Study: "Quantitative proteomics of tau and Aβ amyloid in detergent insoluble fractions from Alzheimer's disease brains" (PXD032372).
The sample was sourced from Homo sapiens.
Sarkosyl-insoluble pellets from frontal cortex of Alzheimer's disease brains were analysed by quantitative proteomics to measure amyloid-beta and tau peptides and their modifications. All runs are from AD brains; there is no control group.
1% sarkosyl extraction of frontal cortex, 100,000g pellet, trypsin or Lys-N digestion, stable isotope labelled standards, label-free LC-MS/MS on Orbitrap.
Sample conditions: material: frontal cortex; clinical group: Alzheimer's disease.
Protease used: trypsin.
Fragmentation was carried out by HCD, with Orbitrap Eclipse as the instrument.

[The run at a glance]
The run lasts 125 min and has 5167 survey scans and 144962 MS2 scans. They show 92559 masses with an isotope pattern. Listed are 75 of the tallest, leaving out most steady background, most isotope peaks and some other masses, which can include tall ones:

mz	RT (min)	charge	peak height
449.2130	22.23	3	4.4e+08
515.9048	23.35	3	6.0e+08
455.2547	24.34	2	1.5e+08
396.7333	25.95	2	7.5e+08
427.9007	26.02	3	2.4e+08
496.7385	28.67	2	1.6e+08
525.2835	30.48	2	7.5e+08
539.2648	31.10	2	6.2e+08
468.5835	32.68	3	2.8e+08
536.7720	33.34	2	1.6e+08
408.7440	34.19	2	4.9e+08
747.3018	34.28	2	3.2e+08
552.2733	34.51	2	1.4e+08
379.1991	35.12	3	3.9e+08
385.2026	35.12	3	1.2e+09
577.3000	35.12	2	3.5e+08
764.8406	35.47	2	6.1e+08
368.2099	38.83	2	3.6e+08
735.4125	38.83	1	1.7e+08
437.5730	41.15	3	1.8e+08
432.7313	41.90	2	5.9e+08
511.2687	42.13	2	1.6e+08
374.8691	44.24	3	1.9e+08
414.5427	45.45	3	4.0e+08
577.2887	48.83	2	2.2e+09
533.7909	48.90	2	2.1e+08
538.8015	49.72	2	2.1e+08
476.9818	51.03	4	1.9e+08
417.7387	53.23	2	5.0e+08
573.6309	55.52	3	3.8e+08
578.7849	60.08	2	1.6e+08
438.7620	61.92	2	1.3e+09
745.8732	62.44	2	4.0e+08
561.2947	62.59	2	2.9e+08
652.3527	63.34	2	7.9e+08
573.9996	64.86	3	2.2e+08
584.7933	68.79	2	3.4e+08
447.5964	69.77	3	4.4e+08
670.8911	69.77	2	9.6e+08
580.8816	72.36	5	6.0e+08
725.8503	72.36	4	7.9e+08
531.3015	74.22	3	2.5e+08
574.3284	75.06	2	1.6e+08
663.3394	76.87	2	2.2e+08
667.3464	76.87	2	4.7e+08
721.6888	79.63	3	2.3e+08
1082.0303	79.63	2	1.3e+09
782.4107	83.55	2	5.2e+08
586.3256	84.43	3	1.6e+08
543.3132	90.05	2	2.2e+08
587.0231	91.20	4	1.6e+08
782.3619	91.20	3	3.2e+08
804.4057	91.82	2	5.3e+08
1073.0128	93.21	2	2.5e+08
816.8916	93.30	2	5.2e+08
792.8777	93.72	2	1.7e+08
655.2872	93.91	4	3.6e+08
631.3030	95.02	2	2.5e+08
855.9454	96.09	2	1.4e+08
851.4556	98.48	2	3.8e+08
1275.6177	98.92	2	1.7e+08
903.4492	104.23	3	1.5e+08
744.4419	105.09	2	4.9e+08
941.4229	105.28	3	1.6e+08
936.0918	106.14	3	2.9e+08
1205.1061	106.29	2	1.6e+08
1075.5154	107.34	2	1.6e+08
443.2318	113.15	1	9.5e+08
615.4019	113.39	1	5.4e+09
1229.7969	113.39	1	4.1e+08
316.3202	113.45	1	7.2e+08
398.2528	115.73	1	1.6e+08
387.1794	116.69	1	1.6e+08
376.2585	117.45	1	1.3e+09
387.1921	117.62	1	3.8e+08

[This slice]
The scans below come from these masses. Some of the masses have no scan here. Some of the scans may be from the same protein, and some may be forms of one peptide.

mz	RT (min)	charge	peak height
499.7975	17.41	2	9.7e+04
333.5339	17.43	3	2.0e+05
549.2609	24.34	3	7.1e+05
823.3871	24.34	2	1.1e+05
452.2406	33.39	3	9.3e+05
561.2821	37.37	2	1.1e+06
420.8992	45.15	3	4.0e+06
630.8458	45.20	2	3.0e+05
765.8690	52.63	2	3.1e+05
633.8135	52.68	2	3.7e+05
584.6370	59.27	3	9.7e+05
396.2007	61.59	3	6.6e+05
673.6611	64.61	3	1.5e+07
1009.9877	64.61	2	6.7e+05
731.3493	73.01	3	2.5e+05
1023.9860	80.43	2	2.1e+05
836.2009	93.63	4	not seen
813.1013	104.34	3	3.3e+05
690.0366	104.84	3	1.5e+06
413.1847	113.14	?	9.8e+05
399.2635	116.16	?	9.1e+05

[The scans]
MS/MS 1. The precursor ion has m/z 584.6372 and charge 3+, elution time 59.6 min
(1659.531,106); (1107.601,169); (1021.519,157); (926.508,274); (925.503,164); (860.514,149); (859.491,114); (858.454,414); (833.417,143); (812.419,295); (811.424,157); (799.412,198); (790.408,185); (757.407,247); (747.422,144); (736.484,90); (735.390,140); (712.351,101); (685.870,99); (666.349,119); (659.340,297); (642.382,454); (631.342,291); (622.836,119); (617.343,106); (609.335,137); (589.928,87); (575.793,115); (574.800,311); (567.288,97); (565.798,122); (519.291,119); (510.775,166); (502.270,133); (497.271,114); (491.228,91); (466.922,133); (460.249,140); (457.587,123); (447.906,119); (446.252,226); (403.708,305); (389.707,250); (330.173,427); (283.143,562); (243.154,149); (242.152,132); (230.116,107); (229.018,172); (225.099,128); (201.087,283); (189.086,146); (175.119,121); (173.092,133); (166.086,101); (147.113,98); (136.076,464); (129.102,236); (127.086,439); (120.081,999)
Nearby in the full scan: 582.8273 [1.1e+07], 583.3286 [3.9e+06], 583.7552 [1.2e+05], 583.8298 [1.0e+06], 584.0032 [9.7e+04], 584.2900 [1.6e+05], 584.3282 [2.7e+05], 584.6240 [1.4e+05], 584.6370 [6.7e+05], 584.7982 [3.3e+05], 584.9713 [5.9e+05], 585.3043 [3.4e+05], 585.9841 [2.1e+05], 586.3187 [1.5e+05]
Peak identities: y1 = 166.086; y4 = 491.228; y7 = 833.417; y14 2+ = 799.412; b7 = 659.340; b7 2+ = 330.173; b8 2+ = 403.708; b9 2+ = 460.249; b10 2+ = 510.775; b11 2+ = 574.800; b12 2+ = 631.342; y14-H2O 2+ = 790.408; b11-H2O 2+ = 565.798; b12-NH3 2+ = 622.836; a2 = 127.086; immonium F = 120.081
Putative IDs:
- GPGGRPHFLTQLHSTF: 0.99
Protein: Protein kinase C gamma type (PRKCG, P05129)

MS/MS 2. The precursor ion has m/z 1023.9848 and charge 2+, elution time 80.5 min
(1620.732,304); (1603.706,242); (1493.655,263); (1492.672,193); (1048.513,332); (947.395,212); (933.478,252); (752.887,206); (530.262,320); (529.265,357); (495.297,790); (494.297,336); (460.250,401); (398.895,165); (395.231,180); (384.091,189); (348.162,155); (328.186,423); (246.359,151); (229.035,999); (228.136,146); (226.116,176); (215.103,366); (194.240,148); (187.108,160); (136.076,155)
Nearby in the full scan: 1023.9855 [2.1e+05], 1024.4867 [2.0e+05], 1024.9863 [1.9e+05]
Peak identities: y3 = 460.250; y7 = 933.478; y8 = 1048.513; y12 = 1492.672; y13 = 1620.732; b2 = 215.103; b3 = 328.186; y13-NH3 = 1603.706; a2 = 187.108
Putative IDs:
- DVIVQDDDVDC[Carbamidomethyl]TLVEK[Formyl]R: 0.40
Protein: Protein kinase C gamma type (PRKCG, P05129), if the peptide is right

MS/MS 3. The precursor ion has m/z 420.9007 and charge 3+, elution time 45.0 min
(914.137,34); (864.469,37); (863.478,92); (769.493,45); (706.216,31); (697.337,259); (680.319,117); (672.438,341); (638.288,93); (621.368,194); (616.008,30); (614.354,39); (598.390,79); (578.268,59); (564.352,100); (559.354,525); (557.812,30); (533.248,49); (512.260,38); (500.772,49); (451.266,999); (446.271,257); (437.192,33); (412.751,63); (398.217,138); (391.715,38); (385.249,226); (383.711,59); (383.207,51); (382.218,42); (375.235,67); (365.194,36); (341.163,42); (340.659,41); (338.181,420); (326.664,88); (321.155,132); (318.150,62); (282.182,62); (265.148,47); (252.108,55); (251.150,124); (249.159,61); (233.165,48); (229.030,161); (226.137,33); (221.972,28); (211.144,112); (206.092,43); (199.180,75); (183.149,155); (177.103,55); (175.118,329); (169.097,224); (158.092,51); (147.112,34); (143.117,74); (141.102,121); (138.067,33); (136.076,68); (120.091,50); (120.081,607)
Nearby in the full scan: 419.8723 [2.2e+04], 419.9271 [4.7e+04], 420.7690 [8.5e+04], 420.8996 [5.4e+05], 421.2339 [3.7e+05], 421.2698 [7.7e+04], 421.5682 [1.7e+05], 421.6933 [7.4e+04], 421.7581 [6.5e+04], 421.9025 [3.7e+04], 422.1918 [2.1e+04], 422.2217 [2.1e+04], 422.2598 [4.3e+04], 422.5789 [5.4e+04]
Peak identities: y1 = 175.118; y2 = 338.181; y3 = 451.266; y3 2+ = 226.137; y4 = 564.352; y5 = 621.368; y7 = 863.478; y8 2+ = 500.772; b3 = 398.217; b4 = 512.260; b6 = 697.337; y1-NH3 = 158.092; y2-NH3 = 321.155; b6-NH3 = 680.319; b6-NH3 2+ = 340.659; a2 = 233.165; internal-LH = 251.150; internal-HN = 252.108; internal-LHN = 365.194; immonium F = 120.081; immonium Y = 136.076
Putative IDs:
- FLHNQGIIYR: 0.99
Protein: Protein kinase C gamma type (PRKCG, P05129)

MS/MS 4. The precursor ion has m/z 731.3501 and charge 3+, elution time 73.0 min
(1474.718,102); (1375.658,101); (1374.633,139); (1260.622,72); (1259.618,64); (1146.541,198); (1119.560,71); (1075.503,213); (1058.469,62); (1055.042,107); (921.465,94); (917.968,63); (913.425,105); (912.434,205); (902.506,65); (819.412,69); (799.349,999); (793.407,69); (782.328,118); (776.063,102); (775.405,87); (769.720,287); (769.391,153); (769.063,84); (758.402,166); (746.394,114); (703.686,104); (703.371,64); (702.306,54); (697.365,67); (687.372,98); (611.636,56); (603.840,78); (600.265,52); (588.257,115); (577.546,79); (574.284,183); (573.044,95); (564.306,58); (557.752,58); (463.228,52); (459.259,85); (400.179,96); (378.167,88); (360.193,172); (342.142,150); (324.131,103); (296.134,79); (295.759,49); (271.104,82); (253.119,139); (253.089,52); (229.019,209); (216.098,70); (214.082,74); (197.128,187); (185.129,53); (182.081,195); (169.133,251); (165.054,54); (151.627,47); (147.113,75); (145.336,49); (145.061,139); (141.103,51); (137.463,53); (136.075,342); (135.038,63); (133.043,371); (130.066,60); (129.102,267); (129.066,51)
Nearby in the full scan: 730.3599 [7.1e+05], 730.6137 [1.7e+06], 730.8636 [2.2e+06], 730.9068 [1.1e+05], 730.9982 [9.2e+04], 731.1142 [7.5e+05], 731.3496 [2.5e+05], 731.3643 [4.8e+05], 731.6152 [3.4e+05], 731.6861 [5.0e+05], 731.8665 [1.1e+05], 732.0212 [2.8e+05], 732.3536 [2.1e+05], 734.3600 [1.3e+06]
Peak identities: y1 = 147.113; y5 = 588.257; y6 = 702.306; y7 = 799.349; y7 2+ = 400.179; y8 = 912.434; y9 = 1075.503; y10 = 1146.541; y11 = 1259.618; y12 = 1374.633; b2 = 145.061; y1-H2O = 129.102; y7-NH3 = 782.328; y9-NH3 = 1058.469; b3-H2O = 214.082; b4-H2O = 271.104; b5-H2O = 342.142; internal-SGA = 216.098; internal-PVY = 360.193; internal-YVD = 378.167; internal-PVYV = 459.259; internal-PVYVD = 574.284; internal-PVYVDL = 687.372; immonium C(cam) = 133.043; immonium Y = 136.075; y11 13C = 1260.622
Putative IDs:
- GSSGAPVYVDLAYIPNHC[Carbamidomethyl]SGK: 0.99
Protein: Microtubule-associated protein 1A (MAP1A, P78559)

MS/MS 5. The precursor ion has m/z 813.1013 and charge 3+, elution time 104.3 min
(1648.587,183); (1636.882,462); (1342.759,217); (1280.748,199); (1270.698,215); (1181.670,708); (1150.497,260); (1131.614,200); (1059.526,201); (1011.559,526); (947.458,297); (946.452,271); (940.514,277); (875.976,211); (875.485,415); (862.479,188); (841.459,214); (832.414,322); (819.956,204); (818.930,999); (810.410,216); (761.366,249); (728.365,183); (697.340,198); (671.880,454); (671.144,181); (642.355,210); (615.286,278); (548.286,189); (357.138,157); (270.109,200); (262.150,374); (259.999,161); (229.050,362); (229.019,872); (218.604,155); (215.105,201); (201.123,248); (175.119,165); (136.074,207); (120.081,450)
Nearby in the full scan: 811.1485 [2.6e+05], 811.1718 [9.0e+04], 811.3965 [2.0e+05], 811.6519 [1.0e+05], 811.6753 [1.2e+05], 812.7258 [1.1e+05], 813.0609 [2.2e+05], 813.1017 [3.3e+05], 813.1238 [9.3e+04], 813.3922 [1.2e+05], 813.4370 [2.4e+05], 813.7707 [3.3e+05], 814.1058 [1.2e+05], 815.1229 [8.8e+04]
Peak identities: y1 = 175.119; y2 = 262.150; y5 = 615.286; y6 = 728.365; y7 = 841.459; y8 = 940.514; y9 = 1011.559; y11 = 1181.670; y12 = 1280.748; y16 = 1636.882; y16 2+ = 818.930; y17 2+ = 875.485; b2 = 215.105; y16-NH3 2+ = 810.410; internal-LS = 201.123; internal-PGD = 270.109
Putative IDs:
- VDLSSSVLPGDSVGLAVILHTDSR: 0.99
Protein: E3 ubiquitin-protein ligase parkin (PRKN, O60260)

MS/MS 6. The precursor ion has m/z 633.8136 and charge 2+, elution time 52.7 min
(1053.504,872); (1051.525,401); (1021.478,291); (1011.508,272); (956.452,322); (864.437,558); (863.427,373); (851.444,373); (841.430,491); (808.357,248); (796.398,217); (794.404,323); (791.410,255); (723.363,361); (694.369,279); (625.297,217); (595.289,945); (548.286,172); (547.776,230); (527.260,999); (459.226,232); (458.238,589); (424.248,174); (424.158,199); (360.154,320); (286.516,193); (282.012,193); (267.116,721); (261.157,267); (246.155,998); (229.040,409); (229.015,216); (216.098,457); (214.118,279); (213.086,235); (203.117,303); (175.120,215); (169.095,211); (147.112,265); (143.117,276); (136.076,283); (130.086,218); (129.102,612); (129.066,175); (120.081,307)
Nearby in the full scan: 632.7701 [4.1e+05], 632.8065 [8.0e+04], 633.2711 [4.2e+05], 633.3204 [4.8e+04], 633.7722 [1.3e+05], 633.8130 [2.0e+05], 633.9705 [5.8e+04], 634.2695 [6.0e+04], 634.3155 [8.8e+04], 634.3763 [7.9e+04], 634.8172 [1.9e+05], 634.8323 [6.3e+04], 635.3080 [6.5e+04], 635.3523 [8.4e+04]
Peak identities: y1 = 175.120; y2 = 246.155; y4 = 458.238; y5 = 595.289; y6 = 694.369; y7 = 841.430; y8 = 956.452; y9 = 1053.504; y9 2+ = 527.260; b2 = 214.118; b9 = 1021.478; precursor-NH3 2+ = 625.297; internal-PD = 213.086; internal-PDF = 360.154; internal-PDFV = 459.226; immonium F = 120.081
Putative IDs:
- VNPDFVHPDAR: 0.99
Protein: Protein kinase C gamma type (PRKCG, P05129)

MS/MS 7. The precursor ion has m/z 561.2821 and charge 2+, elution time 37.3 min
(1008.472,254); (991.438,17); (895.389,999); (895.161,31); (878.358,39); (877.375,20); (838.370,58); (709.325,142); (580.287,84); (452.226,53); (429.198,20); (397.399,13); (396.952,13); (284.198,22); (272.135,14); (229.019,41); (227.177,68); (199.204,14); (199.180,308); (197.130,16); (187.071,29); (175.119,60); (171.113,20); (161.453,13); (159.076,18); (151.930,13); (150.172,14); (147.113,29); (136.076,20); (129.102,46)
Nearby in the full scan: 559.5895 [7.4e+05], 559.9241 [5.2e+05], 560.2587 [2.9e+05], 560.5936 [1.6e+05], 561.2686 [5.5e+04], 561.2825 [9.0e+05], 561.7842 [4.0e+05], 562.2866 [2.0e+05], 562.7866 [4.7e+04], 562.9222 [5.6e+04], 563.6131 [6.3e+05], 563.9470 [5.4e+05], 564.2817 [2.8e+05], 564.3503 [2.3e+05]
Peak identities: y1 = 175.119; y3 = 452.226; y4 = 580.287; y5 = 709.325; y6 = 838.370; y7 = 895.389; y8 = 1008.472; b2 = 227.177; b3 = 284.198; y2-NH3 = 272.135; y7-H2O = 877.375; y7-NH3 = 878.358; y8-NH3 = 991.438; a2 = 199.180; internal-GE-CO = 159.076; internal-LG = 171.113; internal-GE = 187.071; internal-LGEE = 429.198; immonium Y = 136.076
Putative IDs:
- ILGEEQYNR: 0.99
Protein: E3 ubiquitin-protein ligase parkin (PRKN, O60260)

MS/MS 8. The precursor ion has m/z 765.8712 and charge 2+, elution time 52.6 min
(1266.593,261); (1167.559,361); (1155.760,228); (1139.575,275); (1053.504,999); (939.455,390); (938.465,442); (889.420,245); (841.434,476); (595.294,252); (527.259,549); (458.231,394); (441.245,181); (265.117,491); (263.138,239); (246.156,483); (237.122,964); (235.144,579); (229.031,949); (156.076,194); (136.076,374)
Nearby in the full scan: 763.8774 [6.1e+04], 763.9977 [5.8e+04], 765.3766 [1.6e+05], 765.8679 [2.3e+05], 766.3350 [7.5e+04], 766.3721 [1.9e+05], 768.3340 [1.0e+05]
Against scan 6, this peptide measures about 264.12 Da heavier. Shared peaks include that scan's y2, y4, y5, y7, y9 and y9 2+.
Peak identities: y2 = 246.156; y4 = 458.231; y5 = 595.294; y7 = 841.434; y9 = 1053.504; y9 2+ = 527.259; y10 = 1167.559; b2 = 265.117; y8-H2O = 938.465; a2 = 237.122; internal-YV-CO = 235.144; internal-YV = 263.138; immonium Y = 136.076
Putative IDs:
- TYVNPDFVHPDAR: 0.99
Protein: Protein kinase C gamma type (PRKCG, P05129)

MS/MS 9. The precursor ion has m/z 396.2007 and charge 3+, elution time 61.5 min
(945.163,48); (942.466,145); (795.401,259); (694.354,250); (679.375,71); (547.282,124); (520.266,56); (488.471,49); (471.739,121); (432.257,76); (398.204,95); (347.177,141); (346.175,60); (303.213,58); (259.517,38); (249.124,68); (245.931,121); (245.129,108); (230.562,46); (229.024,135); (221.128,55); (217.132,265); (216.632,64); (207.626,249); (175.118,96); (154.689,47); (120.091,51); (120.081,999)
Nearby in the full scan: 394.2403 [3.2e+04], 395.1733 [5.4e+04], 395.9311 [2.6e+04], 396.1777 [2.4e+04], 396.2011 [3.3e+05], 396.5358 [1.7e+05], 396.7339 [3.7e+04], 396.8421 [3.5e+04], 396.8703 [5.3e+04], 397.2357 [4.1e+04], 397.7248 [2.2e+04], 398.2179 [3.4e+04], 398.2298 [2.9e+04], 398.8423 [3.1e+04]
Peak identities: y1 = 175.118; y2 = 303.213; y3 = 432.257; y3 2+ = 216.632; y4 = 547.282; y5 = 694.354; y6 = 795.401; y6 2+ = 398.204; y7 = 942.466; y7 2+ = 471.739; y8 2+ = 520.266; y8 3+ = 347.177; b2 = 245.129; y3-H2O 2+ = 207.626; a2 = 217.132; internal-FT-CO = 221.128; internal-FT = 249.124; internal-PFT = 346.175; immonium F = 120.081
Putative IDs:
- FPFTFDEKR: 0.99
Protein: Unconventional myosin-Va (MYO5A, Q9Y4I1)

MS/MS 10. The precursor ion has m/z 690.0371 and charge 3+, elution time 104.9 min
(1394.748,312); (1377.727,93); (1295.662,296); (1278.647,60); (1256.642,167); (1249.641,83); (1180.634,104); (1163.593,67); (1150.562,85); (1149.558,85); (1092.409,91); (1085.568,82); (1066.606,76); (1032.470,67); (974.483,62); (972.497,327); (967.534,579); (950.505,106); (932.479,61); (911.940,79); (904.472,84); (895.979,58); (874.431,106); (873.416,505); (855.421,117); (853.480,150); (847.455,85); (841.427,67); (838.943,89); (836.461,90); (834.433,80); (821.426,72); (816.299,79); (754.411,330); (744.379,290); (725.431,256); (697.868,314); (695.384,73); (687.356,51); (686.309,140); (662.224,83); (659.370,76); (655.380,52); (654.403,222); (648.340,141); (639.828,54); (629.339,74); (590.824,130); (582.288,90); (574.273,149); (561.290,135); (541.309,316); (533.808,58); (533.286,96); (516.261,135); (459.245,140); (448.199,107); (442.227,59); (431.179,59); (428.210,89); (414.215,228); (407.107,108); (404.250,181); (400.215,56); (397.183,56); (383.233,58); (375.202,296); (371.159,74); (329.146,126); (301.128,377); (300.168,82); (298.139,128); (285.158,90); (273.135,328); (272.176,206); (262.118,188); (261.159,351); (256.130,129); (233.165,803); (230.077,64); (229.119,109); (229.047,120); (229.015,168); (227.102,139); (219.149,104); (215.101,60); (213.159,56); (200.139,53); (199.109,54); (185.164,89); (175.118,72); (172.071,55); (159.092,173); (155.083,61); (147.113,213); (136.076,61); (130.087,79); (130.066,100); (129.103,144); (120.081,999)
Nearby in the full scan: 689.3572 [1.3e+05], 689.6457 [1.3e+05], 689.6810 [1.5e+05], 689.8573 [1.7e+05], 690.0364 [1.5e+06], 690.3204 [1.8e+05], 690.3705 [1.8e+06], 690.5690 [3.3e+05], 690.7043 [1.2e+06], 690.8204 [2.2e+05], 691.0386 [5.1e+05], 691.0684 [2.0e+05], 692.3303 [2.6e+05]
Peak identities: y1 = 147.113; y4 = 404.250; y5 = 541.309; y6 = 654.403; y7 = 725.431; y8 = 853.480; y9 = 967.534; y10 = 1066.606; y10 2+ = 533.808; y11 = 1180.634; y11 2+ = 590.824; y12 = 1295.662; y12 2+ = 648.340; y13 = 1394.748; y13 2+ = 697.868; y14 2+ = 754.411; y15 2+ = 847.455; y16 2+ = 904.472; b2 = 261.159; b3 = 375.202; b4 = 561.290; y1-H2O = 129.103; y1-NH3 = 130.087; y8-NH3 = 836.461; y9-NH3 = 950.505; y12-NH3 = 1278.647; y12-NH3 2+ = 639.828; y13-NH3 = 1377.727; y15-NH3 2+ = 838.943; y16-NH3 2+ = 895.979; a2 = 233.165; a4 = 533.286; internal-IV-CO = 185.164; internal-IV = 213.159; internal-VD = 215.101; internal-DN = 230.077; internal-FN = 262.118; internal-WI-CO = 272.176; internal-NW-CO = 273.135; internal-WI = 300.168; internal-NW = 301.128; internal-VDN = 329.146; internal-NWI = 414.215; internal-VDNV = 428.210; internal-IVDN = 442.227; internal-FNW = 448.199; immonium F = 120.081; immonium W = 159.092
Putative IDs:
- LFNWIVDNVNQALHSAVK: 0.99
Protein: Unconventional myosin-Va (MYO5A, Q9Y4I1)

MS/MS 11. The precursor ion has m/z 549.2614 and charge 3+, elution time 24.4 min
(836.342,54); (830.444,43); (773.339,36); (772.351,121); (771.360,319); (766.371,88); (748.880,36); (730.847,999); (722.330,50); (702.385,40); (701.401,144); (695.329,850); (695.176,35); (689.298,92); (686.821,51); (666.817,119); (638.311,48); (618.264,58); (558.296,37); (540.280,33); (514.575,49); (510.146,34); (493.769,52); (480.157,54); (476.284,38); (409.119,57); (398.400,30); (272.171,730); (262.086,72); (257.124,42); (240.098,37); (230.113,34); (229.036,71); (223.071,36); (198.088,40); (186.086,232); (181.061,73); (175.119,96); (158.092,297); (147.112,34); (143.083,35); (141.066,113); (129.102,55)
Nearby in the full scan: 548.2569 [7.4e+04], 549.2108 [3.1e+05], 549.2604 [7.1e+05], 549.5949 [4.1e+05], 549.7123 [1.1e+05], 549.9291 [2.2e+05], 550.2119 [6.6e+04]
Peak identities: y1 = 175.119; y4 = 476.284; y6 = 701.401; y7 = 830.444; y8 2+ = 493.769; y9 2+ = 558.296; y10 2+ = 638.311; y11 2+ = 666.817; y12 2+ = 695.329; y13 2+ = 730.847; y14 2+ = 766.371; b2 = 186.086; b3 = 257.124; y12-NH3 2+ = 686.821; y13-NH3 2+ = 722.330; b3-NH3 = 240.098; a2 = 158.092; internal-AA = 143.083
Putative IDs:
- NAAGGC[Carbamidomethyl]EREPQSLTR: 0.99
Protein: E3 ubiquitin-protein ligase parkin (PRKN, O60260)
Probably co-isolated: NM[Oxidation]M[Oxidation]AAC[Carbamidomethyl]DPR/2 at m/z 549.21, with b2 = 262.086; y2 = 272.171; b3 = 409.119; b4 = 480.157; y5 = 618.264; y6 = 689.298; y7 = 836.342

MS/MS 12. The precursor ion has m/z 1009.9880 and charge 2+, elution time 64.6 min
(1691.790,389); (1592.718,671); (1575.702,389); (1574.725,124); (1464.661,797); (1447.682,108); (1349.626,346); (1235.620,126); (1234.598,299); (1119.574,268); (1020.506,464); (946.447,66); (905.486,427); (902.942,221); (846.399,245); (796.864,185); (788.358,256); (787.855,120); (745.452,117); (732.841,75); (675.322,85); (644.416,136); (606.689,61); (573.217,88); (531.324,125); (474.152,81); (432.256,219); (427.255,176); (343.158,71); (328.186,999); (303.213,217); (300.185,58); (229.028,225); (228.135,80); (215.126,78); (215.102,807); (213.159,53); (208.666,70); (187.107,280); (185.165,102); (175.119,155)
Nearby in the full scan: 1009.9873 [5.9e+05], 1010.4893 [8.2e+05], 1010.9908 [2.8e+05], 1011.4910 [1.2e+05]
Peak identities: y1 = 175.119; y2 = 303.213; y3 = 432.256; y4 = 531.324; y5 = 644.416; y6 = 745.452; y7 = 905.486; y8 = 1020.506; y9 = 1119.574; y10 = 1234.598; y11 = 1349.626; y11 2+ = 675.322; y12 = 1464.661; y12 2+ = 732.841; y13 = 1592.718; y13 2+ = 796.864; y14 = 1691.790; y14 2+ = 846.399; y15 2+ = 902.942; b2 = 215.102; b3 = 328.186; b4 = 427.255; y13-H2O = 1574.725; y13-NH3 = 1575.702; y13-H2O 2+ = 787.855; y13-NH3 2+ = 788.358; a2 = 187.107; internal-VI-CO = 185.165; internal-VI = 213.159; internal-VQ = 228.135; internal-VQD = 343.158
Putative IDs:
- DVIVQDDDVDC[Carbamidomethyl]TLVEKR: 0.99
Protein: Protein kinase C gamma type (PRKCG, P05129)

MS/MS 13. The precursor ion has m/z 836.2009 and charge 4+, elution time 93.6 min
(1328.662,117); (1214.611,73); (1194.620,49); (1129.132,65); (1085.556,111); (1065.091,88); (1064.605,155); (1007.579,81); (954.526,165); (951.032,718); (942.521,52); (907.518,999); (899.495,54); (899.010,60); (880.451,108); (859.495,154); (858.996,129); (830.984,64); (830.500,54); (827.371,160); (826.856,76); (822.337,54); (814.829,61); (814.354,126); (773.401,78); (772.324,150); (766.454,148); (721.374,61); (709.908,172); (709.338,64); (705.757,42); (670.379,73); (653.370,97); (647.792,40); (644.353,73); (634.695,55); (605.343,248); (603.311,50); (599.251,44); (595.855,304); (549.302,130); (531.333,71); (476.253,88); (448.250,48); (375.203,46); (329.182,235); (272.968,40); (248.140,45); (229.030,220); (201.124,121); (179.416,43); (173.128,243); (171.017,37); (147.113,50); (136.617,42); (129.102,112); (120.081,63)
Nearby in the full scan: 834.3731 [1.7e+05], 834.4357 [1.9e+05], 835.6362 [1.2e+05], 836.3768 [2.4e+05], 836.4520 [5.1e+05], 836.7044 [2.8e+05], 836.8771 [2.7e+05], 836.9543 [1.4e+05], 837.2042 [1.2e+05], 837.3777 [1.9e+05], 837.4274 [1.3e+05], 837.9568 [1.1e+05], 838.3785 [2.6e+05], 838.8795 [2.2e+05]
Peak identities: y9 2+ = 531.333; y10 2+ = 595.855; y11 2+ = 653.370; y12 2+ = 709.908; y13 2+ = 766.454; y15 2+ = 858.996; y16 2+ = 907.518; y16 3+ = 605.343; y17 2+ = 951.032; y18 2+ = 1007.579; y19 2+ = 1064.605; y20 2+ = 1129.132; b6 = 670.379; b9 = 954.526; b10 = 1085.556; b11 = 1214.611; b12 = 1328.662; b13 2+ = 721.374; y16-NH3 2+ = 899.010; y17-NH3 2+ = 942.521; internal-IS-CO = 173.128; internal-IS = 201.124; y15 2+ 13C = 859.495
Putative IDs:
- KIGELEVGQMENISPGQIIDEPIRPVNIPR: 0.90
Protein: Unconventional myosin-Va (MYO5A, Q9Y4I1)

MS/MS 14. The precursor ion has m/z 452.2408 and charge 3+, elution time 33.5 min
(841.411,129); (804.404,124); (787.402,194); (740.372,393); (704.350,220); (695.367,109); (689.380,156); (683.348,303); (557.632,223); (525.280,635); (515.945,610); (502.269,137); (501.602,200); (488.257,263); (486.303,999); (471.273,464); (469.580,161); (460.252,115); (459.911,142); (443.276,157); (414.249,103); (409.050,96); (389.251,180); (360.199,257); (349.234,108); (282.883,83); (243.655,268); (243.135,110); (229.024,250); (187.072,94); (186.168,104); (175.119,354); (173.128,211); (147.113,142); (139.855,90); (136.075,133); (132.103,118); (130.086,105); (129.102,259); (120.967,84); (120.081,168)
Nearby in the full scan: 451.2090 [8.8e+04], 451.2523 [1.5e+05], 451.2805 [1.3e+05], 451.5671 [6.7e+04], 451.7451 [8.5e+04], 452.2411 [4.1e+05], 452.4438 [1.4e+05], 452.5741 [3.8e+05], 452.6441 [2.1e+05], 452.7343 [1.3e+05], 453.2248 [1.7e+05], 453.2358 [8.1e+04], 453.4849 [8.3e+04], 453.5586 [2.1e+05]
Peak identities: y1 = 175.119; y3 = 389.251; y4 = 486.303; y4 2+ = 243.655; y7 = 787.402; b4 = 414.249; b5 = 471.273; b7 = 683.348; b8 = 740.372; a5 = 443.276
Putative IDs:
- RLGSGPDGEPTIR: 0.99
Protein: Protein kinase C gamma type (PRKCG, P05129)

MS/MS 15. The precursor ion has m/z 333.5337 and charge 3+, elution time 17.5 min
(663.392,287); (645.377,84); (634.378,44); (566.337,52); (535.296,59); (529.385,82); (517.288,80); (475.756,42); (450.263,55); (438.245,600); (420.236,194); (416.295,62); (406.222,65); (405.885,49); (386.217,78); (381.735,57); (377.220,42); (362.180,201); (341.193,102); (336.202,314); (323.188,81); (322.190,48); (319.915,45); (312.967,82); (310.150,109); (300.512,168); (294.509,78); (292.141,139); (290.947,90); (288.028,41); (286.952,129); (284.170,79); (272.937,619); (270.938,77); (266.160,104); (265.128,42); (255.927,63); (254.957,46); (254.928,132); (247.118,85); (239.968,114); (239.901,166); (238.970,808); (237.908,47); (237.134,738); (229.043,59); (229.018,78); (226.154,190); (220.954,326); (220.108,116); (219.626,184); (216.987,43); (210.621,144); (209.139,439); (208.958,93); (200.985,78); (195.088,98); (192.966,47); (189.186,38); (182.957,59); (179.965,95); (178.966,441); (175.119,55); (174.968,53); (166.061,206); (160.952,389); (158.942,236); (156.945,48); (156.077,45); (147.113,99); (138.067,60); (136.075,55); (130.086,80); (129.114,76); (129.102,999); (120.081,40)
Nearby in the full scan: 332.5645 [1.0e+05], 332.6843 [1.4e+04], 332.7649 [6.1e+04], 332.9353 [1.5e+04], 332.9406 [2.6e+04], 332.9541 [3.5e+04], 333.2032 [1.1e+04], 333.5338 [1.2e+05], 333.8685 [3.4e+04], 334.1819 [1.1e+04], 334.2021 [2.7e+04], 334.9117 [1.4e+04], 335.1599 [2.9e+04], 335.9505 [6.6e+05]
Peak identities: y1 = 147.113; y2 = 284.170; y3 = 341.193; y4 = 438.245; y4 2+ = 219.626; y5 = 566.337; y6 = 663.392; y7 2+ = 381.735; y8 2+ = 450.263; y8 3+ = 300.512; b2 = 237.134; b3 = 336.202; y1-H2O = 129.102; y1-NH3 = 130.086; y2-H2O = 266.160; y4-H2O = 420.236; a2 = 209.139; internal-PGH = 292.141; internal-PKPGH = 517.288
Putative IDs:
- VHVPKPGHK: 0.99
Protein: Unconventional myosin-Va (MYO5A, Q9Y4I1)

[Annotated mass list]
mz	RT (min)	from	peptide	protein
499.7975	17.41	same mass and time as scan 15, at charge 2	VHVPKPGHK	MYO5A
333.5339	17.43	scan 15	VHVPKPGHK	MYO5A
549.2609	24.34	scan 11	NAAGGC[Carbamidomethyl]EREPQSLTR	PRKN
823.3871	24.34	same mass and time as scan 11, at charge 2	NAAGGC[Carbamidomethyl]EREPQSLTR	PRKN
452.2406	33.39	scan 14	RLGSGPDGEPTIR	PRKCG
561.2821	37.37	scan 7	ILGEEQYNR	PRKN
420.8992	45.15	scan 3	FLHNQGIIYR	PRKCG
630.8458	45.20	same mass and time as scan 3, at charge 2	FLHNQGIIYR	PRKCG
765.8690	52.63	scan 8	TYVNPDFVHPDAR	PRKCG
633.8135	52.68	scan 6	VNPDFVHPDAR	PRKCG
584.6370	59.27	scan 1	GPGGRPHFLTQLHSTF	PRKCG
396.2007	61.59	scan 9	FPFTFDEKR	MYO5A
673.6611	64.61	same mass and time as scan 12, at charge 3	DVIVQDDDVDC[Carbamidomethyl]TLVEKR	PRKCG
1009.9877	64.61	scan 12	DVIVQDDDVDC[Carbamidomethyl]TLVEKR	PRKCG
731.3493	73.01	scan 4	GSSGAPVYVDLAYIPNHC[Carbamidomethyl]SGK	MAP1A
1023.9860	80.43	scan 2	DVIVQDDDVDC[Carbamidomethyl]TLVEK[Formyl]R (only a guess)	PRKCG, if the peptide is right
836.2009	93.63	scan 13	KIGELEVGQMENISPGQIIDEPIRPVNIPR	MYO5A
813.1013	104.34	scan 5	VDLSSSVLPGDSVGLAVILHTDSR	PRKN
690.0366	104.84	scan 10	LFNWIVDNVNQALHSAVK	MYO5A
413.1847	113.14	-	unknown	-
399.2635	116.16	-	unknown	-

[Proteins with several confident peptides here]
- Scans 1, 3, 6, 8, 12 and 14: 6 peptides of Protein kinase C gamma type (PRKCG, P05129). These scans cover residues 385-401, 409-424, 470-479, 597-609 and 674-686 of its 697 residues. Scan 2 may belong here too.
- Scans 5, 7 and 11: 3 peptides of E3 ubiquitin-protein ligase parkin (PRKN, O60260). These scans cover residues 90-128 and 306-314 of its 465 residues.
- Scans 9, 10, 13 and 15: 4 peptides of Unconventional myosin-Va (MYO5A, Q9Y4I1). These scans cover residues 411-428, 668-676, 1103-1111 and 1439-1468 of its 1855 residues.